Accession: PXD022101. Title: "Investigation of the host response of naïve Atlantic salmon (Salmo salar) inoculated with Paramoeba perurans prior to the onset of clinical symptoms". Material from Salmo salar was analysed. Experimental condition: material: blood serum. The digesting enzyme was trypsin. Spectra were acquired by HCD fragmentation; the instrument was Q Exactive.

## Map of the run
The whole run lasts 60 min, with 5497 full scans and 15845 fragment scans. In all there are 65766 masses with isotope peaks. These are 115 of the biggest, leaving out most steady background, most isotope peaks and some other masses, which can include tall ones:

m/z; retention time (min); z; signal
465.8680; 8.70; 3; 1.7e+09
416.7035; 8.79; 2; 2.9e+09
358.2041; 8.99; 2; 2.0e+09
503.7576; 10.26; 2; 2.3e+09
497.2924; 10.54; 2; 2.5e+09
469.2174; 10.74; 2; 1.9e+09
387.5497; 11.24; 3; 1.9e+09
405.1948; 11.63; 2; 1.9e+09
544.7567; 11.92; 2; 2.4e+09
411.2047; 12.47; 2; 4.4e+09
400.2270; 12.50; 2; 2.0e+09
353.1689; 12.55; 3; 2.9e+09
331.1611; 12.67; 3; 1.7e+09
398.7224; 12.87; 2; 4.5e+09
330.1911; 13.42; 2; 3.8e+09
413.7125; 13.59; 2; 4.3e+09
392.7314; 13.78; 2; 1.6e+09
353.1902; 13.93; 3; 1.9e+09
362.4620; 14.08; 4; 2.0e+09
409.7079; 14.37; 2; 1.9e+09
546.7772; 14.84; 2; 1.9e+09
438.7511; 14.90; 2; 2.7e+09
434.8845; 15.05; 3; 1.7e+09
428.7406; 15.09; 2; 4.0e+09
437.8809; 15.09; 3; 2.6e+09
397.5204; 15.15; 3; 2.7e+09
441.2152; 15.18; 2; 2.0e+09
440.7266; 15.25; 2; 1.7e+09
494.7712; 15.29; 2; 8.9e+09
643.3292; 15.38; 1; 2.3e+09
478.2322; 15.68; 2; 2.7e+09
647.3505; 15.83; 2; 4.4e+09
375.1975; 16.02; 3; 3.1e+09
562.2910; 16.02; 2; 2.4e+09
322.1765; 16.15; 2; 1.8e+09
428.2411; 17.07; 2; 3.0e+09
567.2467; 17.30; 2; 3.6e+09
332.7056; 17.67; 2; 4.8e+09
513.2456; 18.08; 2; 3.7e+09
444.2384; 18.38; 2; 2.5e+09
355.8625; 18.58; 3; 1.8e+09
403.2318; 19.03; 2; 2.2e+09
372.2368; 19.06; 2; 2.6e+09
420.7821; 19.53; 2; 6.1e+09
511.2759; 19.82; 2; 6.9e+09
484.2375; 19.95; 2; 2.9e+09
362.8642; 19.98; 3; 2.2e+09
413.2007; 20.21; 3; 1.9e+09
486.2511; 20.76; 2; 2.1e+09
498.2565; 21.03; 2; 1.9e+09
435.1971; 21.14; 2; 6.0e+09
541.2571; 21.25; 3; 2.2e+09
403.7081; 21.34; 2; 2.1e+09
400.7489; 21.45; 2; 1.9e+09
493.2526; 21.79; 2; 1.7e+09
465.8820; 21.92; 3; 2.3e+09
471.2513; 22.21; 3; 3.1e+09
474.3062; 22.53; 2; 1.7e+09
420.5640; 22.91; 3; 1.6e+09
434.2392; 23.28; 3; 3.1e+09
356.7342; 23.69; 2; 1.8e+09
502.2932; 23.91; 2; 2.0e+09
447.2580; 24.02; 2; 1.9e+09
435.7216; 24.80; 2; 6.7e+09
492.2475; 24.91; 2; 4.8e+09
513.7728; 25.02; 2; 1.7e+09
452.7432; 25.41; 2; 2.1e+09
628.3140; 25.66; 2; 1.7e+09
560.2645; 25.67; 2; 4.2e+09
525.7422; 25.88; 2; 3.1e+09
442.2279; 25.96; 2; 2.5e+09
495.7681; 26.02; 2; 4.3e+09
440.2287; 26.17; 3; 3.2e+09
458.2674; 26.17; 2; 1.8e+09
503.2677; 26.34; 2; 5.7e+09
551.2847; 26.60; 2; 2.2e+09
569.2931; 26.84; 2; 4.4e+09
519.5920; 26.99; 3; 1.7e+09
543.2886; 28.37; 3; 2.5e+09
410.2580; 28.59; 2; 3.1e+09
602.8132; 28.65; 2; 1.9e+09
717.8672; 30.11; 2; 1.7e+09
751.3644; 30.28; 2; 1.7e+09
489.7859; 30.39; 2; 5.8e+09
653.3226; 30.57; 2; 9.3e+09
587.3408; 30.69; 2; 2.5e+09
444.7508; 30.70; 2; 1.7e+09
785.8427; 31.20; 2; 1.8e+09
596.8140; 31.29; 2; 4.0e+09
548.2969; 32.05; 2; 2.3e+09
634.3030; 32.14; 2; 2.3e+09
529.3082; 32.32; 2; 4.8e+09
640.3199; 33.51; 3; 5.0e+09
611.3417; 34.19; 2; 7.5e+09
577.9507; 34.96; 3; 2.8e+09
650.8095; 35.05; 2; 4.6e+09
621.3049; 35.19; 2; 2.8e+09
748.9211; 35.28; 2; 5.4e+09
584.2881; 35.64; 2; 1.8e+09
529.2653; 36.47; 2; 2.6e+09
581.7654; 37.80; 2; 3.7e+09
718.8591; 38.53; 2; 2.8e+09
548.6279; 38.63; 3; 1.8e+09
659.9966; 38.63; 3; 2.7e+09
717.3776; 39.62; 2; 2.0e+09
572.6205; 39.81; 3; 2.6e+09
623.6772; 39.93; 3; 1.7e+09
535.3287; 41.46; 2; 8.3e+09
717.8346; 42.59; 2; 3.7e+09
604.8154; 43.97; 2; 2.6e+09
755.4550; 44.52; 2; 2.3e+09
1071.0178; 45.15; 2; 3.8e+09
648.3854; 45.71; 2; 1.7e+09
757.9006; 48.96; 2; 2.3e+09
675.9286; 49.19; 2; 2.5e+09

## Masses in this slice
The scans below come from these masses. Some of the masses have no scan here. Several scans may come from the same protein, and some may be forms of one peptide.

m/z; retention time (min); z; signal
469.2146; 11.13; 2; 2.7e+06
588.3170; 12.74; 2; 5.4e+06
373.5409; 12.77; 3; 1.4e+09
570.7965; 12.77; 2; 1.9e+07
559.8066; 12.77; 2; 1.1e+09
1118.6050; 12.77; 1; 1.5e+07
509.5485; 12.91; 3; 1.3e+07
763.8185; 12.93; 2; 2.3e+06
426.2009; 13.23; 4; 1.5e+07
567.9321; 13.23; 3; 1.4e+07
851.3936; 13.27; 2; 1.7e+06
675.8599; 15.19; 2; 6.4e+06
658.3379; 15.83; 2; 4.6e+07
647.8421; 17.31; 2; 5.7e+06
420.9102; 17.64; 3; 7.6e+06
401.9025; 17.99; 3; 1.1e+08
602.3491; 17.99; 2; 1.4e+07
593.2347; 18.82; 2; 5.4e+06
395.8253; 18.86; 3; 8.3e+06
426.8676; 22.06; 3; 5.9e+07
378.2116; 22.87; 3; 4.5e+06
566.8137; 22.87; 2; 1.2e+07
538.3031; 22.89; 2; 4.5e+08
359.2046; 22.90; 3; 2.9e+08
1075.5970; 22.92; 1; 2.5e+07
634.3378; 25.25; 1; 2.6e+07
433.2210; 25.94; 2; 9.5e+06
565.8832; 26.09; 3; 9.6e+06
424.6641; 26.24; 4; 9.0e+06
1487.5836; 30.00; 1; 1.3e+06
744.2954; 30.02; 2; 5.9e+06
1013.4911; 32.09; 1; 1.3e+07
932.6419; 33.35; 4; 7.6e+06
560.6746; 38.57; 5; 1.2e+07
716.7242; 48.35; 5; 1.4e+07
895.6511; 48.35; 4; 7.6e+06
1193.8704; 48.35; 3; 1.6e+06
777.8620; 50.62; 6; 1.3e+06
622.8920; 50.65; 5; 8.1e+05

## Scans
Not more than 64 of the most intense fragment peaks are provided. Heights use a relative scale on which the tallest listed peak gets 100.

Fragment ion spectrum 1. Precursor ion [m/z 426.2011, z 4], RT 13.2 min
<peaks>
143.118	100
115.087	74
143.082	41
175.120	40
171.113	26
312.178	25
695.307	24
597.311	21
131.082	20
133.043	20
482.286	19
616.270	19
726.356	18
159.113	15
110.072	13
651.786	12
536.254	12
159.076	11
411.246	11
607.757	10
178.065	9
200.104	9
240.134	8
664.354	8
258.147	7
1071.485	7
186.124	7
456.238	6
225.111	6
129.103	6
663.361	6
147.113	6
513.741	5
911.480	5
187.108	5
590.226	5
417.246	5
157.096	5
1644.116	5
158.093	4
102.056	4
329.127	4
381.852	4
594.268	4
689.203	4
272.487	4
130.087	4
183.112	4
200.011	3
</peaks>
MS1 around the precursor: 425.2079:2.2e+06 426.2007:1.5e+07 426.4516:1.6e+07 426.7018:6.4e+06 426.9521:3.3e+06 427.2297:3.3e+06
What each peak is: [(102.056, "imm E"), (110.072, "imm H"), (115.087, "a_2"), (131.082, "int(SA-CO)"), (133.043, "imm C(cam)"), (143.082, "b_2"), (143.118, "int(GL-CO)"), (158.093, "y_1-NH3"), (159.076, "int(SA)"), (171.113, "int(GL)"), (175.120, "y_1"), (200.104, "b_3"), (240.134, "int(GLS-H2O)"), (258.147, "int(GLS)"), (312.178, "y_2"), (411.246, "y_3"), (456.238, "y_7^2"), (482.286, "y_4"), (536.254, "y_8^2"), (590.226, "int(C(+57.02)K(+57.02)ED)"), (597.311, "y_5"), (607.757, "y_9-NH3^2"), (616.270, "y_9^2"), (651.786, "y_10^2"), (695.307, "y_11^2"), (726.356, "y_6"), (911.480, "y_7"), (1071.485, "y_8")]
Putative peptide: AAGLSAC(+57.02)C(+57.02)K(+57.02)EDAVHR
ID confidence: probable, 90%
Source protein: Albumin 2 (alb2, Q03156) (or a close relative)

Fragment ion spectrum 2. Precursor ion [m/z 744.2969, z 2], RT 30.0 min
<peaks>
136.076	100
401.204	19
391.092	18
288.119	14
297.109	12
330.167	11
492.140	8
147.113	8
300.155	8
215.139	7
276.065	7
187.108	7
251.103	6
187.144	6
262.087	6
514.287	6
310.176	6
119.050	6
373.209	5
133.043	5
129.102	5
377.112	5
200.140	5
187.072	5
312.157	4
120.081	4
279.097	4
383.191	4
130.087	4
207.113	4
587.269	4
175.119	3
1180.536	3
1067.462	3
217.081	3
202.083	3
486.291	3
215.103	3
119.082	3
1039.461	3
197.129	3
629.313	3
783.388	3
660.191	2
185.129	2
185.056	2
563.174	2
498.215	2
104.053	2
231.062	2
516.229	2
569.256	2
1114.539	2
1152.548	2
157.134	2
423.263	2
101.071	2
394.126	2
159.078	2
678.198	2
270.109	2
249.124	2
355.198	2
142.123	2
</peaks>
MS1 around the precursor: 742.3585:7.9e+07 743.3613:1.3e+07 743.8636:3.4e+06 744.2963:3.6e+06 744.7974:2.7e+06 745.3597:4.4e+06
What each peak is: [(133.043, "imm C(cam)"), (136.076, "imm Y"), (157.134, "int(AI-CO)"), (159.078, "int(DA-CO)"), (185.129, "int(AI)"), (187.072, "int(DA)"), (187.144, "a_2"), (197.129, "b_2-H2O"), (215.139, "b_2"), (217.081, "int(TD)"), (231.062, "int(DD)"), (262.087, "int(TC(+57.02))"), (270.109, "int(TDA-H2O)"), (276.065, "int(C(+57.02)D)"), (279.097, "y_2-H2O"), (288.119, "int(TDA)"), (297.109, "y_2"), (300.155, "int(DAI)"), (312.157, "b_3-H2O"), (330.167, "b_3"), (373.209, "a_4"), (377.112, "int(TC(+57.02)D)"), (383.191, "b_4-H2O"), (391.092, "int(C(+57.02)DD)"), (394.126, "y_3-H2O"), (401.204, "b_4"), (486.291, "a_5"), (492.140, "int(TC(+57.02)DD)"), (514.287, "b_5"), (629.313, "b_6"), (783.388, "b_8-H2O")]
Putative peptide: LTDAIDATC(+57.02)DDYD
ID confidence: confident, 99%
Source protein: Albumin 2 (alb2, Q03156) (or a close relative)

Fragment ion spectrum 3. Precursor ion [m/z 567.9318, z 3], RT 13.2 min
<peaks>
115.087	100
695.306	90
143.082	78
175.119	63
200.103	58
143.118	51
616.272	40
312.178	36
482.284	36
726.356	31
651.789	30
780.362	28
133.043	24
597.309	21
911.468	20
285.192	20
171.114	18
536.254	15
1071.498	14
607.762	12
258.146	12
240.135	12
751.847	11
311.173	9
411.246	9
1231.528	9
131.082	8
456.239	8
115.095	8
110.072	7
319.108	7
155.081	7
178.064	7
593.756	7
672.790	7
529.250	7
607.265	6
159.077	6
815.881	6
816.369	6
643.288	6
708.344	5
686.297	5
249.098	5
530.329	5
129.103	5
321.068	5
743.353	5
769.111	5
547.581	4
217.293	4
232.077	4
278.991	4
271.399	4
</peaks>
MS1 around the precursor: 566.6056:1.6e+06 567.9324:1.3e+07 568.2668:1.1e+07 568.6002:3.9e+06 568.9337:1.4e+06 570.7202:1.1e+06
Same neutral mass as scan 1, at another charge and at about the same time. The peaks in common include that scan's y_6, y_7, y_7^2, y_8, y_8^2, y_9^2, y_10^2 and y_11^2.
What each peak is: [(110.072, "imm H"), (115.087, "a_2"), (131.082, "int(SA-CO)"), (133.043, "imm C(cam)"), (143.082, "b_2"), (143.118, "int(GL-CO)"), (159.077, "int(SA)"), (171.114, "int(GL)"), (175.119, "y_1"), (200.103, "b_3"), (232.077, "int(AC(+57.02))"), (240.135, "int(GLS-H2O)"), (258.146, "int(GLS)"), (312.178, "y_2"), (319.108, "int(SAC(+57.02))"), (321.068, "int(C(+57.02)C(+57.02))"), (411.246, "y_3"), (456.239, "y_7^2"), (482.284, "y_4"), (536.254, "y_8^2"), (597.309, "y_5"), (607.265, "y_9-H2O^2"), (607.762, "y_9-NH3^2"), (616.272, "y_9^2"), (651.789, "y_10^2"), (686.297, "y_11-H2O^2"), (695.306, "y_11^2"), (708.344, "y_6-H2O"), (726.356, "y_6"), (751.847, "y_12^2"), (780.362, "y_13^2"), (815.881, "y_14^2"), (911.468, "y_7"), (1071.498, "y_8"), (1231.528, "y_9")]
Putative peptide: AAGLSAC(+57.02)C(+57.02)K(+57.02)EDAVHR
ID confidence: probable, 90%
Source protein: Albumin 2 (alb2, Q03156) (or a close relative)

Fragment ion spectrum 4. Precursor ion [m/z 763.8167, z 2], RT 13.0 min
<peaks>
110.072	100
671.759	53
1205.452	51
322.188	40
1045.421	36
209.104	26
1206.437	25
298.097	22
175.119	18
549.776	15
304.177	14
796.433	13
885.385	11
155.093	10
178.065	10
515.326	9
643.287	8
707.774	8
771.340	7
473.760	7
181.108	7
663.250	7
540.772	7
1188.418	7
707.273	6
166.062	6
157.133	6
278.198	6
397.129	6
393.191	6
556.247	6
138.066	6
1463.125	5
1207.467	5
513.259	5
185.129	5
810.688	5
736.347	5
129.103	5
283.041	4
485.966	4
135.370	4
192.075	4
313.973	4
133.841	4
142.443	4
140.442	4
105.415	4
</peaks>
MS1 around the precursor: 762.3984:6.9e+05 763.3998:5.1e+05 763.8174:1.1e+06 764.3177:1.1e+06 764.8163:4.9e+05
What each peak is: [(110.072, "imm H"), (157.133, "a_2"), (175.119, "y_1"), (181.108, "int(AH-CO)"), (185.129, "b_2"), (209.104, "int(AH)"), (298.097, "int(HC(+57.02))"), (304.177, "b_3-H2O"), (322.188, "b_3"), (393.191, "y_3"), (643.287, "y_5"), (663.250, "y_10-NH3^2"), (671.759, "y_10^2"), (707.273, "y_11^2"), (707.774, "y_11^2 isotope"), (771.340, "y_6"), (885.385, "y_7"), (1045.421, "y_8"), (1188.418, "y_9-NH3"), (1205.452, "y_9")]
Putative peptide: IAHC(+57.02)C(+57.02)NQSYSMR
ID confidence: confident, 99%
Source protein: Albumin 2 (alb2, Q03156) (or a close relative)

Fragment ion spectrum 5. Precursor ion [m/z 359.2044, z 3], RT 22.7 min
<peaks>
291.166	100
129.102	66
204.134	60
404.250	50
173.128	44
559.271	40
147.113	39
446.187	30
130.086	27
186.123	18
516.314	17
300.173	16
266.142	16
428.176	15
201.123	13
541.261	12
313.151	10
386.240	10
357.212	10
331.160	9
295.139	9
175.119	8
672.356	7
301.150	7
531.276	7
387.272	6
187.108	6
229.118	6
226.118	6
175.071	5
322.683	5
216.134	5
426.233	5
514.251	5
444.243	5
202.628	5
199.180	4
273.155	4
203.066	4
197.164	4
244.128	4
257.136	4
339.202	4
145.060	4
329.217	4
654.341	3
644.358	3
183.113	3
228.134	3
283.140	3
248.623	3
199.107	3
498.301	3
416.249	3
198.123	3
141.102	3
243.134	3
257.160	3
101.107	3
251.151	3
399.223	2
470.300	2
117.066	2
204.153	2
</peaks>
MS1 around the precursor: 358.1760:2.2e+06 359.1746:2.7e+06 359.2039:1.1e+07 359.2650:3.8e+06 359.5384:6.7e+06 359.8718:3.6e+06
What each peak is: [(101.107, "imm K"), (117.066, "int(SG-CO)"), (129.102, "y_1-H2O"), (130.086, "y_1-NH3"), (145.060, "int(SG)"), (147.113, "y_1"), (173.128, "int(LS-CO)"), (175.071, "a_2"), (183.113, "int(LS-H2O)"), (186.123, "y_2-H2O"), (187.108, "y_2-NH3"), (198.123, "int(SK-H2O)"), (201.123, "int(LS)"), (202.628, "y_4^2"), (203.066, "b_2"), (204.134, "y_2"), (216.134, "int(SK)"), (229.118, "int(DL)"), (244.128, "int(KD)"), (273.155, "y_3-H2O"), (291.166, "y_3"), (313.151, "b_3-H2O"), (331.160, "b_3"), (357.212, "int(KDL)"), (386.240, "y_4-H2O"), (404.250, "y_4"), (428.176, "b_4-H2O"), (444.243, "int(SKDL)"), (446.187, "b_4"), (470.300, "int(KDLL)"), (531.276, "a_5"), (541.261, "b_5-H2O"), (559.271, "b_5"), (644.358, "a_6"), (654.341, "b_6-H2O"), (672.356, "b_6")]
Putative peptide: DSKDLLLSGK
ID confidence: confident, 99%
Source protein: Albumin 2 (alb2, Q03156) (or a close relative)

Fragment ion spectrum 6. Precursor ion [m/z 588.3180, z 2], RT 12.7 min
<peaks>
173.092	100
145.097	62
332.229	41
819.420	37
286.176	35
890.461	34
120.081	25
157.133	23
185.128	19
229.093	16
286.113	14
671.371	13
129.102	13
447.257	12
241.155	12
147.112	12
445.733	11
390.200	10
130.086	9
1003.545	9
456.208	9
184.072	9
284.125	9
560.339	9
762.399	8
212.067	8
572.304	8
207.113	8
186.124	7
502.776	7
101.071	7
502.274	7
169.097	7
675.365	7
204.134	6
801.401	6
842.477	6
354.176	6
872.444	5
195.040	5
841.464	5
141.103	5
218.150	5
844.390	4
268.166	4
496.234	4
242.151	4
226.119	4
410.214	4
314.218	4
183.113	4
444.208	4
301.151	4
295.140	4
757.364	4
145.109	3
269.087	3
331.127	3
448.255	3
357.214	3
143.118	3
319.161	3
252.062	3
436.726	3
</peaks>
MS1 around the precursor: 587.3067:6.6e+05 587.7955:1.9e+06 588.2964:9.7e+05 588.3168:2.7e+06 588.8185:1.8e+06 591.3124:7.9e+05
What each peak is: [(129.102, "y_1-H2O"), (130.086, "y_1-NH3"), (145.097, "a_2"), (147.112, "y_1"), (157.133, "int(AL-CO)"), (173.092, "b_2"), (185.128, "int(AL)"), (242.151, "int(LAG)"), (268.166, "b_3-H2O"), (286.176, "b_3"), (301.151, "int(DK(+57.02))"), (314.218, "y_2-H2O"), (331.127, "int(AGSD)"), (332.229, "y_2"), (357.214, "b_4"), (410.214, "y_7^2"), (436.726, "y_8-H2O^2"), (445.733, "y_8^2"), (447.257, "y_3"), (502.274, "y_9^2"), (502.776, "y_9^2 isotope"), (560.339, "y_4"), (675.365, "y_5"), (762.399, "y_6"), (819.420, "y_7"), (872.444, "y_8-H2O"), (890.461, "y_8"), (1003.545, "y_9")]
Putative peptide: TALAGSDIDK(+57.02)K
ID confidence: likely, 75%
Source protein: Albumin 2 (alb2, Q03156) (or a close relative), if the peptide is right

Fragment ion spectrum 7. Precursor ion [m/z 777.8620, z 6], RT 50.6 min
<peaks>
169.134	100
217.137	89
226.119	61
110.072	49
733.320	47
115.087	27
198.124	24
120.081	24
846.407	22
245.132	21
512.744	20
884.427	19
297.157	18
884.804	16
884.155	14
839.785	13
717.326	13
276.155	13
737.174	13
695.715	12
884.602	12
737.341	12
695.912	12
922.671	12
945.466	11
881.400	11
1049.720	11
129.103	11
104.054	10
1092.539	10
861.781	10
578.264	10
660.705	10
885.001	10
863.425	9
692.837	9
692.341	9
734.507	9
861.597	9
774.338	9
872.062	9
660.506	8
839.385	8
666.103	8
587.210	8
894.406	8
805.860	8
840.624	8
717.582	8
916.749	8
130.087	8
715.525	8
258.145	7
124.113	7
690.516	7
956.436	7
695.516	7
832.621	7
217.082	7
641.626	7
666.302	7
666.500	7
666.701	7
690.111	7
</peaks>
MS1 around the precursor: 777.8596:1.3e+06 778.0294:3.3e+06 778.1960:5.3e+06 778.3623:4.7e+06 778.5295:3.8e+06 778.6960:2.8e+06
What each peak is: [(104.054, "imm M"), (110.072, "imm H"), (120.081, "imm F"), (129.103, "y_1-H2O"), (130.087, "y_1-NH3"), (217.137, "a_2"), (245.132, "b_2"), (258.145, "y_2-H2O"), (276.155, "y_2"), (297.157, "int(PQA)"), (587.210, "int(PC(+57.02)AEE)"), (692.341, "y_12^2"), (692.837, "y_12^2 isotope"), (733.320, "y_6"), (737.174, "y_38^6"), (737.341, "y_38^6 isotope"), (805.860, "y_14-NH3^2"), (846.407, "y_7"), (916.749, "y_23^3"), (945.466, "y_8"), (1092.539, "y_9")]
Putative peptide: IMPQASFDQLHMVSETVHDVLHAC(+57.02)C(+57.02)KDEPGHFVLPC(+57.02)AEEK
ID confidence: possible, 60%
Source protein: Albumin 2 (alb2, Q03156), if the peptide is right

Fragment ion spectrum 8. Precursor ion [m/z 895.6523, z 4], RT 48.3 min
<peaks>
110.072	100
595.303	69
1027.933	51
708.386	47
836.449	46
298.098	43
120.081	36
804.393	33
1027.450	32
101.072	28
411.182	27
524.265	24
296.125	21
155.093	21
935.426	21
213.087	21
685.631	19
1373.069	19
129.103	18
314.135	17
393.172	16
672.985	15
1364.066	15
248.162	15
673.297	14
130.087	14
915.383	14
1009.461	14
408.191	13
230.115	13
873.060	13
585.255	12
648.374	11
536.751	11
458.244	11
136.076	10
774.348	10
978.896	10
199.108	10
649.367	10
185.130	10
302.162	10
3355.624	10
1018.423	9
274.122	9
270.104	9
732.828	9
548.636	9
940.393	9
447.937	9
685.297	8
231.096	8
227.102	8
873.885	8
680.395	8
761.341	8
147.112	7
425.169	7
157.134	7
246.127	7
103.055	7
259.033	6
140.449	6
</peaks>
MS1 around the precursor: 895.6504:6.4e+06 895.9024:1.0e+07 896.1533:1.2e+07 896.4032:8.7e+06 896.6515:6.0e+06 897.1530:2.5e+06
What each peak is: [(101.072, "imm Q"), (110.072, "imm H"), (120.081, "imm F"), (129.103, "y_1-H2O"), (130.087, "y_1-NH3"), (147.112, "y_1"), (157.134, "int(LA-CO)"), (185.130, "int(LA)"), (199.108, "int(TP)"), (213.087, "int(PD)"), (227.102, "int(PE)"), (231.096, "int(TE)"), (246.127, "int(C(+57.02)I-CO)"), (248.162, "y_2"), (270.104, "a_2"), (274.122, "int(C(+57.02)I)"), (296.125, "int(PDT-H2O)"), (298.098, "b_2"), (314.135, "int(PDT)"), (393.172, "b_3-H2O"), (408.191, "y_3"), (411.182, "b_3"), (458.244, "b_8-H2O^2"), (524.265, "b_4"), (536.751, "y_9^2"), (595.303, "b_5"), (680.395, "a_6"), (685.297, "y_18^3"), (685.631, "y_18^3 isotope"), (708.386, "b_6"), (732.828, "y_13^2"), (804.393, "y_7"), (836.449, "b_7"), (915.383, "y_24^3"), (935.426, "y_8"), (978.896, "y_17^2"), (1018.423, "y_18-H2O^2"), (1027.450, "y_18^2"), (1364.066, "y_24-NH3^2")]
Putative peptide: HC(+57.02)ILAIQPDTEFTPPELDASSFHMGPELC(+57.02)TK, carrying a calcium ion in place of two protons (+37.947 Da) at an undetermined site
ID confidence: probable, 90%
Source protein: Albumin 2 (alb2, Q03156) (or a close relative)

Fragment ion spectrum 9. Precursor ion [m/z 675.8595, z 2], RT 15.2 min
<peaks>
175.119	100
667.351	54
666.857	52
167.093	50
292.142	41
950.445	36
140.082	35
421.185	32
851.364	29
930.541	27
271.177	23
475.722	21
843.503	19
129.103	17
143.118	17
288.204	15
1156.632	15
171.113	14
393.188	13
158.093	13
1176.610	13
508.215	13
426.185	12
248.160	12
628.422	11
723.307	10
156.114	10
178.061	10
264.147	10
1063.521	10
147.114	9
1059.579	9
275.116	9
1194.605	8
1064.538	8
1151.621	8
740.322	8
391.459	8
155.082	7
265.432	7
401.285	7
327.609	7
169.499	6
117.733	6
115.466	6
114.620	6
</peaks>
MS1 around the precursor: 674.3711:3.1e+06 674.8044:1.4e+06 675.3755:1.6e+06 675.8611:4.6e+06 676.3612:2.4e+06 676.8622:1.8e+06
What each peak is: [(158.093, "y_1-NH3"), (167.093, "a_1"), (175.119, "y_1"), (264.147, "a_2"), (271.177, "y_2-NH3"), (288.204, "y_2"), (292.142, "b_2"), (393.188, "a_3"), (401.285, "y_3"), (421.185, "b_3"), (426.185, "b_7^2"), (475.722, "b_8^2"), (508.215, "b_4"), (628.422, "y_5"), (666.857, "precursor-H2O^2"), (667.351, "precursor-NH3^2"), (723.307, "b_6"), (843.503, "y_7"), (851.364, "b_7"), (930.541, "y_8"), (950.445, "b_8"), (1059.579, "y_9"), (1063.521, "b_9"), (1156.632, "y_10"), (1176.610, "b_10")]
Putative peptide: H(+57.02)PESSQQVILR
ID confidence: likely, 80%
Could also be: (+57.02)-HPESSQQVILR (unlikely, 10%)
Localization is not certain.
Source protein: Albumin 2 (alb2, Q03156) (or a close relative)

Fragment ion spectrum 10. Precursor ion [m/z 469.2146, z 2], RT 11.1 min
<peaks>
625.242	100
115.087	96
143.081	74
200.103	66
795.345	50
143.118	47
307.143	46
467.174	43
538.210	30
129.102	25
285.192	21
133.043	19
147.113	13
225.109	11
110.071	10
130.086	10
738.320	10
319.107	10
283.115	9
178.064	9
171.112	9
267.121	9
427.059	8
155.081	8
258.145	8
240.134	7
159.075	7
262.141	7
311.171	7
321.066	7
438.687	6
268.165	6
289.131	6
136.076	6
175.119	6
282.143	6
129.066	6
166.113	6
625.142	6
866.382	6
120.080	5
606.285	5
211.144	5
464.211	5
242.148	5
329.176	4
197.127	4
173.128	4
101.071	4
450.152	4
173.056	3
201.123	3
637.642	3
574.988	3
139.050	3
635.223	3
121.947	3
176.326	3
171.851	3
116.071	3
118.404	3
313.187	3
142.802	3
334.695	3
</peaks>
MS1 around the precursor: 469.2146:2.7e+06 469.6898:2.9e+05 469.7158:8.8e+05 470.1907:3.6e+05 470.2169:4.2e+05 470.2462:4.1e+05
Against scan 3, this peptide measures about 764.36 Da lighter. Recurring here: scan 3's b_2 and b_3. Shifted by that mass: that scan's y_7 to 147.113 (y_1 here), y_8 to 307.143 (y_2 here), y_9 to 467.174 (y_3 here).
What each peak is: [(101.071, "int(AG-CO)"), (115.087, "a_2"), (129.066, "int(AG)"), (129.102, "y_1-H2O"), (130.086, "y_1-NH3"), (133.043, "imm C(cam)"), (143.081, "b_2"), (143.118, "int(GL-CO)"), (147.113, "y_1"), (159.075, "int(SA)"), (171.112, "int(GL)"), (173.128, "int(LS-CO)"), (200.103, "b_3"), (201.123, "int(LS)"), (240.134, "int(GLS-H2O)"), (242.148, "int(AGL)"), (258.145, "int(GLS)"), (285.192, "a_4"), (289.131, "y_2-H2O"), (307.143, "y_2"), (313.187, "b_4"), (319.107, "int(SAC(+57.02))"), (321.066, "int(C(+57.02)C(+57.02))"), (450.152, "y_3-NH3"), (467.174, "y_3"), (538.210, "y_4"), (625.242, "y_5"), (738.320, "y_6"), (795.345, "y_7"), (866.382, "y_8")]
Putative peptide: AAGLSAC(+57.02)C(+57.02)K
ID confidence: confident, 99%
Source protein: Albumin 2 (alb2, Q03156) (or a close relative)

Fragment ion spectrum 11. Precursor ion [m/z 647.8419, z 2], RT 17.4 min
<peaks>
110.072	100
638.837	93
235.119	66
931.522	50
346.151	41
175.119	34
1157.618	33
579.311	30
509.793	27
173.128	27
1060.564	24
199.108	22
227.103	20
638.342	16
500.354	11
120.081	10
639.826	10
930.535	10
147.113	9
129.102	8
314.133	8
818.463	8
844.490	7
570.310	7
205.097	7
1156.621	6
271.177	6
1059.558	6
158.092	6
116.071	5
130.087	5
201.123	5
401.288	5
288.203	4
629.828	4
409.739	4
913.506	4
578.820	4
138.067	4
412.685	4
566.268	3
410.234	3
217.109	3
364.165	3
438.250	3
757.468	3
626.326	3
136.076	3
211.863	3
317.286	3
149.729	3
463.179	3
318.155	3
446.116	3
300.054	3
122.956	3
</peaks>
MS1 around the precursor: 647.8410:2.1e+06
What each peak is: [(110.072, "imm H"), (158.092, "y_1-NH3"), (175.119, "y_1"), (199.108, "int(PE-CO)"), (217.109, "b_2-H2O"), (227.103, "int(PE)"), (235.119, "b_2"), (271.177, "y_2-NH3"), (288.203, "y_2"), (314.133, "int(PES)"), (346.151, "b_3-H2O"), (364.165, "b_3"), (401.288, "y_3"), (500.354, "y_4"), (570.310, "y_10-H2O^2"), (579.311, "y_10^2"), (638.837, "precursor-H2O^2"), (844.490, "y_7"), (913.506, "y_8-H2O"), (931.522, "y_8"), (1060.564, "y_9"), (1157.618, "y_10")]
Putative peptide: HPESSQQ(+0.98)VILR
ID confidence: possible, 50%
Could also be: HPESSQ(+0.98)QVILR (possible, 45%)
Localization is not certain.
Source protein: Albumin 2 (alb2, Q03156) (or a close relative)

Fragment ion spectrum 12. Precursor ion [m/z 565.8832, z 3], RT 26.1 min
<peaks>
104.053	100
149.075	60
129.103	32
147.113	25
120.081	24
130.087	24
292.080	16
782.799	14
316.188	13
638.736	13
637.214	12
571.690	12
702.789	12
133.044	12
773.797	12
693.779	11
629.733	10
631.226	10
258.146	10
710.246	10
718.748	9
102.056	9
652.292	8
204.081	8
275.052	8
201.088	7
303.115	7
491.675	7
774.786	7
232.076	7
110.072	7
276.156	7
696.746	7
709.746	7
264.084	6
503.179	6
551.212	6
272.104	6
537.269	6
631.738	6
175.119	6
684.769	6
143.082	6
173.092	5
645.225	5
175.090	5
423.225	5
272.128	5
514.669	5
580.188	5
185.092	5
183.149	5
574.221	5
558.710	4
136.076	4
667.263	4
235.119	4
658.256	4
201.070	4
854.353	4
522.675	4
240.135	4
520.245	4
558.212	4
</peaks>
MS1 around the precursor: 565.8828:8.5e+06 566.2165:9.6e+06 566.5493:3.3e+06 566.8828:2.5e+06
What each peak is: [(102.056, "imm E"), (104.053, "imm M"), (120.081, "imm F"), (129.103, "y_1-H2O"), (130.087, "y_1-NH3"), (133.044, "imm C(cam)"), (143.082, "int(AA)"), (147.113, "y_1"), (204.081, "int(C(+57.02)A-CO)"), (232.076, "int(C(+57.02)A)"), (258.146, "y_2-H2O"), (264.084, "a_2"), (276.156, "y_2"), (292.080, "b_2"), (303.115, "int(C(+57.02)AA)"), (423.225, "y_3"), (520.245, "y_4-NH3"), (537.269, "y_4"), (631.738, "y_11^2"), (652.292, "y_5"), (658.256, "y_12-H2O^2"), (667.263, "y_12^2"), (693.779, "y_13-H2O^2"), (702.789, "y_13^2"), (773.797, "y_14-H2O^2"), (782.799, "y_14^2"), (854.353, "y_7")]
Putative peptide: MC(+57.02)AAEAAVSDDNFEK, carrying a calcium ion in place of two protons (+37.947 Da) at an undetermined site
ID confidence: probable, 90%
Source protein: Albumin 2 (alb2, Q03156)

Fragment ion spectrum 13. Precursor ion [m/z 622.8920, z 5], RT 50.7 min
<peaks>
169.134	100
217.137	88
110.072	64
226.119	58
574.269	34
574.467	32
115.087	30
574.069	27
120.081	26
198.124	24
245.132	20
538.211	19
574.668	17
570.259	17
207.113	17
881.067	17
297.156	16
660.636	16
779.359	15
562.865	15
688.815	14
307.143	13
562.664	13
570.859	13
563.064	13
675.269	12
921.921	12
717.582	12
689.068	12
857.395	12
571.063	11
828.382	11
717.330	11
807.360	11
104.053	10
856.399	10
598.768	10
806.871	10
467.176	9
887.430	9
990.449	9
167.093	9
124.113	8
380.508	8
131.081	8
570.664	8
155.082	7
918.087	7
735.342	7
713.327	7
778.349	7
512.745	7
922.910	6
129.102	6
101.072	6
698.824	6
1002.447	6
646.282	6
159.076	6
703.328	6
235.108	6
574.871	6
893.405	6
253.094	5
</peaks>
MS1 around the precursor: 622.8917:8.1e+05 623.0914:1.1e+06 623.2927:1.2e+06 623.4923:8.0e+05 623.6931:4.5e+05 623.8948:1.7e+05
What each peak is: nothing assigned
Putative peptide: unidentified

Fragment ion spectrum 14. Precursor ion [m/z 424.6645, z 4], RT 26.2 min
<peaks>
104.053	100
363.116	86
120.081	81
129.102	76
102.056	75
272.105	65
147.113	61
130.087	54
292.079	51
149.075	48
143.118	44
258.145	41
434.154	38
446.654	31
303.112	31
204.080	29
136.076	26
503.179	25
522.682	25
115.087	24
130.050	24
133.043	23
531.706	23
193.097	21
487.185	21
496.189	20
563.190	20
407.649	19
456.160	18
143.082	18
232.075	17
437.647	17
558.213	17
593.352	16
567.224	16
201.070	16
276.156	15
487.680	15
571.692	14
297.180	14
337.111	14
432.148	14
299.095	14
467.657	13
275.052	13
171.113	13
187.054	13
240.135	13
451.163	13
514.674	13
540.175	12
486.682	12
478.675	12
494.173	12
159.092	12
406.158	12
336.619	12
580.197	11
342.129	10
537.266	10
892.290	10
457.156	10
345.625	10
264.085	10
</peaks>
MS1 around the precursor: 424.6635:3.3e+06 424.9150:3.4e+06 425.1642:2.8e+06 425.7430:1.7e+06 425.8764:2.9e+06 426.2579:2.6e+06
Same neutral mass as scan 12, at another charge and at about the same time. A modification may sit on another residue here, which would move the fragments between the two sites. Shared peaks include that scan's b_2, y_1, y_2 and y_4.
What each peak is: [(102.056, "imm E"), (104.053, "imm M"), (115.087, "int(AA-CO)"), (120.081, "imm F"), (129.102, "y_1-H2O"), (130.087, "y_1-NH3"), (133.043, "imm C(cam)"), (143.082, "int(AA)"), (143.118, "int(AV-CO)"), (147.113, "y_1"), (171.113, "int(AV)"), (204.080, "int(C(+57.02)A-CO)"), (232.075, "int(C(+57.02)A)"), (258.145, "y_2-H2O"), (264.085, "a_2"), (276.156, "y_2"), (292.079, "b_2"), (303.112, "int(C(+57.02)AA)"), (336.619, "y_5-H2O^2"), (337.111, "y_5-NH3^2"), (345.625, "y_5^2"), (363.116, "b_3"), (406.158, "a_4"), (434.154, "b_4"), (437.647, "y_7-H2O^2"), (446.654, "y_7^2"), (487.185, "y_8-H2O^2"), (487.680, "y_8-NH3^2"), (496.189, "y_8^2"), (531.706, "y_9^2"), (537.266, "y_4"), (563.190, "b_5"), (567.224, "y_10^2")]
Putative peptide: MC(+57.02)AAEAAVSDDNFEK + a potassium ion in place of a proton (+37.956 Da) (site open)
ID confidence: probable, 90%
Source protein: Albumin 2 (alb2, Q03156)

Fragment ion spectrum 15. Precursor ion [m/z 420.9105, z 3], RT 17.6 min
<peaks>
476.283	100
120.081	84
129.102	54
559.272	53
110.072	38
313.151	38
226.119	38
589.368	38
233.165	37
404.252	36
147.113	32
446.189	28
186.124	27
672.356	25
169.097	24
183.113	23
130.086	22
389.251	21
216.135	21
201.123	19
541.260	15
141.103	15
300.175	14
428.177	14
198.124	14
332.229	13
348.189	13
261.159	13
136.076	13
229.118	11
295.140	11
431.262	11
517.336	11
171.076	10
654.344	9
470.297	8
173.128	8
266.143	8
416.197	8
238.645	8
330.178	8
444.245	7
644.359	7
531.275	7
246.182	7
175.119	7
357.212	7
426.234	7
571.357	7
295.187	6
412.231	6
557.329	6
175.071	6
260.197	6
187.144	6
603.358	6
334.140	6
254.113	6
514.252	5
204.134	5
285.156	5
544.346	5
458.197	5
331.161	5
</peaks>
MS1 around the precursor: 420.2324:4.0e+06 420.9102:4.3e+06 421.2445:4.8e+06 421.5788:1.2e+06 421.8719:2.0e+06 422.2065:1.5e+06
Relative to scan 5, this peptide measures about 185.12 Da heavier. The peaks in common include that scan's b_3, b_4, b_5, b_6 and y_1. Moved by the same mass, divided by the ion's charge: that scan's y_2 to 389.251 (y_3 here), y_3 to 476.283 (y_4 here), y_4 to 589.368 (y_5 here), y_4^2 to 295.187 (y_5^2 here).
What each peak is: [(129.102, "y_1-H2O"), (130.086, "y_1-NH3"), (147.113, "y_1"), (175.071, "a_2"), (238.645, "y_4^2"), (295.187, "y_5^2"), (313.151, "b_3-H2O"), (330.178, "int(SGK(+57.02))"), (331.161, "b_3"), (332.229, "y_2"), (357.212, "int(KDL)"), (389.251, "y_3"), (428.177, "b_4-H2O"), (444.245, "int(SKDL)"), (446.189, "b_4"), (470.297, "int(KDLL)"), (476.283, "y_4"), (531.275, "a_5"), (541.260, "b_5-H2O"), (559.272, "b_5"), (571.357, "y_5-H2O"), (589.368, "y_5"), (644.359, "a_6"), (654.344, "b_6-H2O"), (672.356, "b_6")]
Putative peptide: DSKDLLLSGK(+57.02)K
ID confidence: likely, 75%
Source protein: Albumin 2 (alb2, Q03156) (or a close relative), if the peptide is right

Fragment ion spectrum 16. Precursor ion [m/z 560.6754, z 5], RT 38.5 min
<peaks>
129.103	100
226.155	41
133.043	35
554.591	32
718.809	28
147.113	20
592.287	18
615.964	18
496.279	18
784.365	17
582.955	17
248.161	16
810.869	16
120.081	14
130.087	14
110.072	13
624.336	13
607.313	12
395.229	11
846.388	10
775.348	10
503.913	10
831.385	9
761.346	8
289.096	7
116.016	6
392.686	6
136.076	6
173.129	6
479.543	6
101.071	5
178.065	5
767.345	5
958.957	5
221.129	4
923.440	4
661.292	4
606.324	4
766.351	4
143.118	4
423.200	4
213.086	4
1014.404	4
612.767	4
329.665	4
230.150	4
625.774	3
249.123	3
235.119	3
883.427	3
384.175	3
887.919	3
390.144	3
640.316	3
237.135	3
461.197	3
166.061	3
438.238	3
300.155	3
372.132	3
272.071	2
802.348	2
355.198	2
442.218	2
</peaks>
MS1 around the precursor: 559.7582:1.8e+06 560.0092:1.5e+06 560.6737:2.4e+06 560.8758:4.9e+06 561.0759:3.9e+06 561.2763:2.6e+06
What each peak is: [(101.071, "imm Q"), (110.072, "imm H"), (120.081, "imm F"), (129.103, "y_1-H2O"), (130.087, "y_1-NH3"), (133.043, "imm C(cam)"), (136.076, "imm Y"), (147.113, "y_1"), (213.086, "int(PD)"), (221.129, "int(TF-CO)"), (226.155, "b_2"), (230.150, "y_2-H2O"), (237.135, "int(VH)"), (248.161, "y_2"), (249.123, "int(TF)"), (289.096, "int(C(+57.02)Q)"), (300.155, "int(ADI)"), (372.132, "int(C(+57.02)QT-H2O)"), (384.175, "y_6-NH3^2"), (390.144, "int(C(+57.02)QT)"), (392.686, "y_6^2"), (395.229, "y_3"), (423.200, "int(DVHA)"), (438.238, "b_4"), (442.218, "y_7^2"), (496.279, "y_4"), (554.591, "b_15^3"), (592.287, "b_16^3"), (606.324, "y_5-H2O"), (607.313, "y_5-NH3"), (615.964, "b_17^3"), (624.336, "y_5"), (766.351, "y_6-H2O"), (767.345, "y_6-NH3"), (784.365, "y_6"), (831.385, "b_15^2"), (883.427, "y_7"), (887.919, "b_16^2"), (923.440, "b_17^2"), (958.957, "b_18^2")]
Putative peptide: PKPDGLSEHYDVHADIAAVC(+57.02)QTFTK
ID confidence: confident, 99%
Source protein: Albumin 2 (alb2, Q03156)

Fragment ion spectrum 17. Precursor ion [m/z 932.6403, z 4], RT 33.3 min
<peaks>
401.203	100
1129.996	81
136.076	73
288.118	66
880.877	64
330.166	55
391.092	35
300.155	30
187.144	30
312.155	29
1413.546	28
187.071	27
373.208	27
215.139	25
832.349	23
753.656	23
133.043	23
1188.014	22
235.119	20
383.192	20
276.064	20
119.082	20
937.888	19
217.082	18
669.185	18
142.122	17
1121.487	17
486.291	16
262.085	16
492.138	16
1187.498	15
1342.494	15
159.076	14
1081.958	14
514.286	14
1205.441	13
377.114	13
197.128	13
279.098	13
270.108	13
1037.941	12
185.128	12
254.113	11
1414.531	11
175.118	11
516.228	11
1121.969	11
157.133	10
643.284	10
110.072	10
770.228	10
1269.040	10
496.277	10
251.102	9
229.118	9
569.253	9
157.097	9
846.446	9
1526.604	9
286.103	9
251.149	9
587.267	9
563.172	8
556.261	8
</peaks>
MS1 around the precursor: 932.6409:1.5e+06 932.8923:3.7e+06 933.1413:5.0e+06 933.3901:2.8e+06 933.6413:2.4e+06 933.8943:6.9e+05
Relative to scan 4, this peptide measures about 2200.91 Da heavier. Shared peaks include scan 4's y_1, y_5 and y_9.
What each peak is: [(110.072, "imm H"), (133.043, "imm C(cam)"), (136.076, "imm Y"), (157.133, "int(AI-CO)"), (159.076, "int(DA-CO)"), (175.118, "y_1"), (185.128, "int(AI)"), (187.071, "int(DA)"), (187.144, "a_2"), (197.128, "b_2-H2O"), (215.139, "b_2"), (217.082, "int(TD)"), (229.118, "int(ID)"), (235.119, "int(PH)"), (251.102, "int(SY)"), (251.149, "int(HI)"), (262.085, "int(TC(+57.02))"), (270.108, "int(TDA-H2O)"), (276.064, "int(C(+57.02)D)"), (279.098, "int(DY)"), (288.118, "int(TDA)"), (300.155, "int(DAI)"), (312.155, "b_3-H2O"), (330.166, "b_3"), (373.208, "a_4"), (377.114, "int(TC(+57.02)D)"), (383.192, "b_4-H2O"), (391.092, "int(C(+57.02)DD)"), (401.203, "b_4"), (486.291, "a_5"), (492.138, "int(TC(+57.02)DD)"), (496.277, "b_5-H2O"), (514.286, "b_5"), (556.261, "y_4"), (563.172, "int(C(+57.02)C(+57.02)NQ)"), (643.284, "y_5"), (753.656, "y_19^3"), (832.349, "y_13^2"), (880.877, "y_14^2"), (937.888, "y_15^2"), (1037.941, "y_17^2"), (1121.487, "y_19-NH3^2"), (1129.996, "y_19^2"), (1187.498, "y_20^2"), (1205.441, "y_9"), (1269.040, "y_21^2"), (1342.494, "y_10"), (1413.546, "y_11"), (1526.604, "y_12")]
Putative peptide: LTDAIDATC(+57.02)DDYDPSSINPHIAHC(+57.02)C(+57.02)NQSYSMR
ID confidence: confident, 99%
Source protein: Albumin 2 (alb2, Q03156) (or a close relative)

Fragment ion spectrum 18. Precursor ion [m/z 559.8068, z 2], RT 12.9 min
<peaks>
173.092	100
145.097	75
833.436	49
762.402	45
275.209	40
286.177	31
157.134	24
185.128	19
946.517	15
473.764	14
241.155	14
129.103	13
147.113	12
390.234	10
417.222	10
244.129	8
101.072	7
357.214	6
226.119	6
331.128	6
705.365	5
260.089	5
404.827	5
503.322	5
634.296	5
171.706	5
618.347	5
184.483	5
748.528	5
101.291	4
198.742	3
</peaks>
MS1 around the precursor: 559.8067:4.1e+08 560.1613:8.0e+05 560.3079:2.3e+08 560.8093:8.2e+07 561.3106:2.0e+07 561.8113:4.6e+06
What each peak is: [(129.103, "y_1-H2O"), (145.097, "a_2"), (147.113, "y_1"), (157.134, "int(AL-CO)"), (173.092, "b_2"), (185.128, "int(AL)"), (244.129, "int(DK)"), (260.089, "int(GSD)"), (275.209, "y_2"), (286.177, "b_3"), (331.128, "int(AGSD)"), (357.214, "b_4"), (390.234, "y_3"), (417.222, "y_8^2"), (473.764, "y_9^2"), (503.322, "y_4"), (618.347, "y_5"), (762.402, "y_7"), (833.436, "y_8"), (946.517, "y_9")]
Putative peptide: TALAGSDIDKK
ID confidence: confident, 99%
Source protein: Albumin 2 (alb2, Q03156) (or a close relative)

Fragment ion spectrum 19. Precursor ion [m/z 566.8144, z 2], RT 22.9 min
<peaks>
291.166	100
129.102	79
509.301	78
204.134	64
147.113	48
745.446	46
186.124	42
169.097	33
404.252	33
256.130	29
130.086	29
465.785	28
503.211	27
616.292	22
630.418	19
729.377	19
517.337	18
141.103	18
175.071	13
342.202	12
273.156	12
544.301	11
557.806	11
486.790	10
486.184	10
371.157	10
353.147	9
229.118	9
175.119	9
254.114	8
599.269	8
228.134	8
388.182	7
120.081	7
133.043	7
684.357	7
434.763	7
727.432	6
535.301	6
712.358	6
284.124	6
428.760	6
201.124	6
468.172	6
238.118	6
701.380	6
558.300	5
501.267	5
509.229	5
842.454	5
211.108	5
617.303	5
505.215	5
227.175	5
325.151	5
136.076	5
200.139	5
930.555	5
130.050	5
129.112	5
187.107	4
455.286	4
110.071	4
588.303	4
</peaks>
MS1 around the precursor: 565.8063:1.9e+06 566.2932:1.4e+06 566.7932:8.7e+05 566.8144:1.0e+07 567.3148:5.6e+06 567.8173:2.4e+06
Against scan 5, this peptide measures about 57.02 Da heavier. Recurring here: scan 5's y_1, y_2, y_3 and y_4. Shifted by that mass: that scan's b_3 to 388.182, b_4 to 503.211, b_5 to 616.292, b_6 to 729.377.
What each peak is: [(129.102, "y_1-H2O"), (130.086, "y_1-NH3"), (147.113, "y_1"), (175.071, "a_2"), (186.124, "y_2-H2O"), (187.107, "y_2-NH3"), (201.124, "int(LS)"), (204.134, "y_2"), (227.175, "int(LL)"), (229.118, "int(DL)"), (273.156, "y_3-H2O"), (291.166, "y_3"), (342.202, "int(DLL)"), (371.157, "b_3-NH3"), (388.182, "b_3"), (404.252, "y_4"), (455.286, "int(DLLL)"), (465.785, "y_8^2"), (486.184, "b_4-NH3"), (501.267, "int(SK(+57.02)DL)"), (503.211, "b_4"), (509.301, "y_9^2"), (517.337, "y_5"), (557.806, "precursor-H2O^2"), (558.300, "precursor-NH3^2"), (588.303, "a_5"), (599.269, "b_5-NH3"), (616.292, "b_5"), (630.418, "y_6"), (701.380, "a_6"), (712.358, "b_6-NH3"), (727.432, "y_7-H2O"), (729.377, "b_6"), (745.446, "y_7"), (842.454, "b_7"), (930.555, "y_8")]
Putative peptide: DSK(+57.02)DLLLSGK
ID confidence: probable, 90%
Source protein: Albumin 2 (alb2, Q03156) (or a close relative)

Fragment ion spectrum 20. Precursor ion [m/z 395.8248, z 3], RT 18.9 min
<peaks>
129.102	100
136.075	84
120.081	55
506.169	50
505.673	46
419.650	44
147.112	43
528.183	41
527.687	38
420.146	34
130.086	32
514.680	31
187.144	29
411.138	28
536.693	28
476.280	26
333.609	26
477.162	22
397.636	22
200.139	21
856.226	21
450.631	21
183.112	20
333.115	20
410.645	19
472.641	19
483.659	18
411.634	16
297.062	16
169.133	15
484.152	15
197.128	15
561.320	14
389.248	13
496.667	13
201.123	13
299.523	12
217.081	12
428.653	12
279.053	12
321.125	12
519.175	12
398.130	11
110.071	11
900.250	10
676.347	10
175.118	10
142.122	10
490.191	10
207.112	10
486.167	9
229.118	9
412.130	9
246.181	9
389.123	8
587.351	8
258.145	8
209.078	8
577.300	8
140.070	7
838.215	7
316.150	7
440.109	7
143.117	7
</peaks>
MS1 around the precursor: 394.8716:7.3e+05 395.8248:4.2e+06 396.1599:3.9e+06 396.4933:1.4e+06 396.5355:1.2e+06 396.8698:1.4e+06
What each peak is: [(129.102, "y_1-H2O"), (130.086, "y_1-NH3"), (136.075, "imm Y"), (147.112, "y_1"), (187.144, "a_2"), (197.128, "b_2-H2O"), (419.650, "y_6-H2O^2"), (420.146, "y_6-NH3^2"), (428.653, "y_6^2"), (477.162, "y_7-H2O^2"), (486.167, "y_7^2"), (527.687, "y_8-H2O^2"), (528.183, "y_8-NH3^2"), (536.693, "y_8^2")]
Putative peptide: ITDETDYYK with a calcium ion in place of two protons (+37.947 Da); the site is not settled
ID confidence: probable, 90%
Source protein: Albumin 2 (alb2, Q03156) (or a close relative)

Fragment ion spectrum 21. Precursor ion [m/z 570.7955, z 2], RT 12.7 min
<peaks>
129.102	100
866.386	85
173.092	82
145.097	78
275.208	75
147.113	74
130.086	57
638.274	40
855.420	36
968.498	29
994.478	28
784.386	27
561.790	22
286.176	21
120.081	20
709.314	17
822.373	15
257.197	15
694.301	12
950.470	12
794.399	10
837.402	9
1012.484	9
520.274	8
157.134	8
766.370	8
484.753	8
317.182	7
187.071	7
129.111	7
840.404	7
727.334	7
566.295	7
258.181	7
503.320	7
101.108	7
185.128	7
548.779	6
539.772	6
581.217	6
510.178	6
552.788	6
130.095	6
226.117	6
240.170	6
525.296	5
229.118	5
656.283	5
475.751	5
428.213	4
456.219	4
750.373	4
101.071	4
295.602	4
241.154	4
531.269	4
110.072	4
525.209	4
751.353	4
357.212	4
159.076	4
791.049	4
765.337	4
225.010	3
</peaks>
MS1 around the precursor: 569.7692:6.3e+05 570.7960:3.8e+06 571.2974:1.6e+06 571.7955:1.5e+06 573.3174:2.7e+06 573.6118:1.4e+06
Against scan 18, the neutral mass is about 21.98 Da heavier. Recurring here: that scan's b_2, b_3, b_4, y_1, y_2 and y_4. Moved by the same mass, divided by the ion's charge: scan 18's y_7 to 784.386, y_8 to 855.420, y_8^2 to 428.213, y_9 to 968.498, y_9^2 to 484.753.
What each peak is: [(101.108, "imm K"), (129.102, "y_1-H2O"), (130.086, "y_1-NH3"), (145.097, "a_2"), (147.113, "y_1"), (157.134, "int(AL-CO)"), (173.092, "b_2"), (185.128, "int(AL)"), (229.118, "int(ID)"), (257.197, "y_2-H2O"), (258.181, "a_3"), (275.208, "y_2"), (286.176, "b_3"), (357.212, "b_4"), (428.213, "y_8^2"), (475.751, "y_9-H2O^2"), (484.753, "y_9^2"), (503.320, "y_4"), (520.274, "y_10^2"), (561.790, "precursor-H2O^2"), (638.274, "b_7"), (751.353, "b_8"), (766.370, "y_7-H2O"), (784.386, "y_7"), (837.402, "y_8-H2O"), (855.420, "y_8"), (866.386, "b_9"), (968.498, "y_9"), (994.478, "b_10")]
Putative peptide: TALAGSDIDKK with a sodium ion in place of a proton (+21.982 Da) (unlocalised)
ID confidence: probable, 90%
Source protein: Albumin 2 (alb2, Q03156) (or a close relative)

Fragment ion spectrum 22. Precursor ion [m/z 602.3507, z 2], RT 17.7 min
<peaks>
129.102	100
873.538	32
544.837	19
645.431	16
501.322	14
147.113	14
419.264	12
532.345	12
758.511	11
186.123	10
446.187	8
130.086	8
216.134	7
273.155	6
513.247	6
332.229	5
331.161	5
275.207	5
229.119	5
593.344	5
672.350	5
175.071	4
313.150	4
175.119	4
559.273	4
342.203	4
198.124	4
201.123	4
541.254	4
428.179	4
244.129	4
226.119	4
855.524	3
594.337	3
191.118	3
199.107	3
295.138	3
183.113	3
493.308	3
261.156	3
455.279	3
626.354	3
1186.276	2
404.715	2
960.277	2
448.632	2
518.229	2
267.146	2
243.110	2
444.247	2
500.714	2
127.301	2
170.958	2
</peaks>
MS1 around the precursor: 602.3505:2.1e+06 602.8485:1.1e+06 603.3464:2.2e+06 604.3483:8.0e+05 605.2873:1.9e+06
Compared with scan 19, the neutral mass is about 71.07 Da heavier. Recurring here: scan 19's y_1. Moved by the same mass, divided by the ion's charge: that scan's y_2 to 275.207, y_8^2 to 501.322 (y_9^2 here), y_9^2 to 544.837 (y_10^2 here).
What each peak is: [(129.102, "y_1-H2O"), (130.086, "y_1-NH3"), (147.113, "y_1"), (175.071, "a_2"), (183.113, "int(LS-H2O)"), (186.123, "int(GK)"), (198.124, "int(SK-H2O)"), (201.123, "int(LS)"), (216.134, "int(SK)"), (229.119, "int(DL)"), (244.129, "int(KD)"), (273.155, "int(SGK)"), (275.207, "y_2"), (313.150, "b_3-H2O"), (331.161, "b_3"), (332.229, "y_3"), (342.203, "int(DLL)"), (419.264, "y_4"), (428.179, "b_4-H2O"), (444.247, "int(SKDL)"), (446.187, "b_4"), (501.322, "y_9^2"), (532.345, "y_5"), (541.254, "b_5-H2O"), (544.837, "y_10^2"), (559.273, "b_5"), (593.344, "precursor-H2O^2"), (645.431, "y_6"), (672.350, "b_6"), (758.511, "y_7"), (855.524, "y_8-H2O"), (873.538, "y_8")]
Putative peptide: DSKDLLLSGKK
ID confidence: confident, 99%
Source protein: Albumin 2 (alb2, Q03156) (or a close relative)

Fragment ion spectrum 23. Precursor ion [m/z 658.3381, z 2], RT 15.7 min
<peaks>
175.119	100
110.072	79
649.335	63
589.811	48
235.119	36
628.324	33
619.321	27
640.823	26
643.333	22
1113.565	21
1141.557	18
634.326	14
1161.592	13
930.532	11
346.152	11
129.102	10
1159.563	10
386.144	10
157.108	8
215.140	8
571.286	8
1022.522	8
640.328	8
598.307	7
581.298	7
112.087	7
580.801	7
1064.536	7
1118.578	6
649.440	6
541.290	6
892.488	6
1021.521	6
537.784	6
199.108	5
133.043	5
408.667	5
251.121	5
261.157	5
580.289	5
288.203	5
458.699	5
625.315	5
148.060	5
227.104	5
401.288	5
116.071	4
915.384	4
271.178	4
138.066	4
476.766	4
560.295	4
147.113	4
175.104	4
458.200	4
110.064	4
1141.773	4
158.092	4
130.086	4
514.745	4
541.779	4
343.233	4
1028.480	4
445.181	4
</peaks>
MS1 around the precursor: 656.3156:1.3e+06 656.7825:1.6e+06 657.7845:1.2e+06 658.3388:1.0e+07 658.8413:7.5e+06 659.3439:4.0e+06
What each peak is: [(110.072, "imm H"), (112.087, "imm R-NH3"), (157.108, "y_1-H2O"), (158.092, "y_1-NH3"), (175.119, "y_1"), (235.119, "b_2"), (271.178, "y_2-NH3"), (288.203, "y_2"), (386.144, "b_3"), (401.288, "y_3"), (408.667, "b_7^2"), (458.200, "b_8^2"), (458.699, "b_8^2 isotope"), (514.745, "b_9^2"), (541.290, "y_9^2"), (571.286, "b_10^2"), (580.801, "y_10-H2O^2"), (581.298, "y_10-NH3^2"), (589.811, "y_10^2"), (649.335, "precursor-H2O^2"), (915.384, "b_8"), (930.532, "y_8"), (1028.480, "b_9"), (1064.536, "y_9-NH3"), (1113.565, "a_10"), (1141.557, "b_10"), (1161.592, "y_10-NH3")]
Putative peptide: HPESSQQVILR plus a sodium ion in place of a proton (+21.982 Da), site not determined
ID confidence: probable, 90%
Source protein: Albumin 2 (alb2, Q03156) (or a close relative)

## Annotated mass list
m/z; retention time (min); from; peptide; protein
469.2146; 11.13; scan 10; AAGLSAC(+57.02)C(+57.02)K; alb2 (or a close relative)
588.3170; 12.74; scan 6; TALAGSDIDK(+57.02)K (uncertain); alb2 (or a close relative), if the peptide is right
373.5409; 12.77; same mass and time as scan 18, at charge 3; TALAGSDIDKK; alb2 (or a close relative)
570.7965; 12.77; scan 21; TALAGSDIDKK with a sodium ion in place of a proton (+21.982 Da); the site is not settled; alb2 (or a close relative)
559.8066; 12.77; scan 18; TALAGSDIDKK; alb2 (or a close relative)
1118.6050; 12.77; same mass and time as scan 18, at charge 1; TALAGSDIDKK; alb2 (or a close relative)
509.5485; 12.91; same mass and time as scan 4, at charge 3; IAHC(+57.02)C(+57.02)NQSYSMR; alb2 (or a close relative)
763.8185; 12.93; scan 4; IAHC(+57.02)C(+57.02)NQSYSMR; alb2 (or a close relative)
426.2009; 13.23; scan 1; AAGLSAC(+57.02)C(+57.02)K(+57.02)EDAVHR; alb2 (or a close relative)
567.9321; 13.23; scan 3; AAGLSAC(+57.02)C(+57.02)K(+57.02)EDAVHR; alb2 (or a close relative)
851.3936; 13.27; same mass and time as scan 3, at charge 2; AAGLSAC(+57.02)C(+57.02)K(+57.02)EDAVHR; alb2 (or a close relative)
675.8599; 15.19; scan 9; H(+57.02)PESSQQVILR (site uncertain); alb2 (or a close relative)
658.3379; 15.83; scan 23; HPESSQQVILR, carrying a sodium ion in place of a proton (+21.982 Da) at an undetermined site; alb2 (or a close relative)
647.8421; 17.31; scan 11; HPESSQQ(+0.98)VILR (site uncertain); alb2 (or a close relative)
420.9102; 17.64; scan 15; DSKDLLLSGK(+57.02)K (uncertain); alb2 (or a close relative), if the peptide is right
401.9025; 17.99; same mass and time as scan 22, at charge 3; DSKDLLLSGKK; alb2 (or a close relative)
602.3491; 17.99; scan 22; DSKDLLLSGKK; alb2 (or a close relative)
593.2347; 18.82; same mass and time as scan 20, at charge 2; ITDETDYYK, carrying a calcium ion in place of two protons (+37.947 Da) at an undetermined site; alb2 (or a close relative)
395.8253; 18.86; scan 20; ITDETDYYK with a calcium ion in place of two protons (+37.947 Da); the site is not settled; alb2 (or a close relative)
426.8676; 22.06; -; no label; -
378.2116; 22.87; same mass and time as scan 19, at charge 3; DSK(+57.02)DLLLSGK; alb2 (or a close relative)
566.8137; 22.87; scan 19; DSK(+57.02)DLLLSGK; alb2 (or a close relative)
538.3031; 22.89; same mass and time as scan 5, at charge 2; DSKDLLLSGK; alb2 (or a close relative)
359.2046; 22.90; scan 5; DSKDLLLSGK; alb2 (or a close relative)
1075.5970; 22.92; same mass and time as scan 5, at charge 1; DSKDLLLSGK; alb2 (or a close relative)
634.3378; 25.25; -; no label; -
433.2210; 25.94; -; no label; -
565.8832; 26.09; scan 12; MC(+57.02)AAEAAVSDDNFEK with a calcium ion in place of two protons (+37.947 Da); the site is not settled; alb2
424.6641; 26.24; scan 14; MC(+57.02)AAEAAVSDDNFEK, carrying a potassium ion in place of a proton (+37.956 Da) at an undetermined site; alb2
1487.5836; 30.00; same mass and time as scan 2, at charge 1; LTDAIDATC(+57.02)DDYD; alb2 (or a close relative)
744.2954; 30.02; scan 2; LTDAIDATC(+57.02)DDYD; alb2 (or a close relative)
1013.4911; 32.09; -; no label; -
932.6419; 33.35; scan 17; LTDAIDATC(+57.02)DDYDPSSINPHIAHC(+57.02)C(+57.02)NQSYSMR; alb2 (or a close relative)
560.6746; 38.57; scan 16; PKPDGLSEHYDVHADIAAVC(+57.02)QTFTK; alb2
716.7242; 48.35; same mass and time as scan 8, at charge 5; HC(+57.02)ILAIQPDTEFTPPELDASSFHMGPELC(+57.02)TK and a calcium ion in place of two protons (+37.947 Da), position not fixed by the fragments; alb2 (or a close relative)
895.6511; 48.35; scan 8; HC(+57.02)ILAIQPDTEFTPPELDASSFHMGPELC(+57.02)TK + a calcium ion in place of two protons (+37.947 Da) (site open); alb2 (or a close relative)
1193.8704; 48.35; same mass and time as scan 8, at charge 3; HC(+57.02)ILAIQPDTEFTPPELDASSFHMGPELC(+57.02)TK and a calcium ion in place of two protons (+37.947 Da), position not fixed by the fragments; alb2 (or a close relative)
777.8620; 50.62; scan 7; IMPQASFDQLHMVSETVHDVLHAC(+57.02)C(+57.02)KDEPGHFVLPC(+57.02)AEEK (uncertain); alb2, if the peptide is right
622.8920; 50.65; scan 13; no label; -

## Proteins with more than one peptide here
- Scans 1, 2, 3, 4, 5, 8, 9, 10, 11, 12, 14, 16, 17, 18, 19, 20, 21, 22 and 23: 13 peptides of Albumin 2 (alb2, Q03156). These scans cover residues 292-306, 317-341, 358-368, 392-411, 413-427, 476-507 and 509-550 of its 608 residues. 11 of the peptides could also come from a close relative. Scans 6, 7 and 15 may belong here too.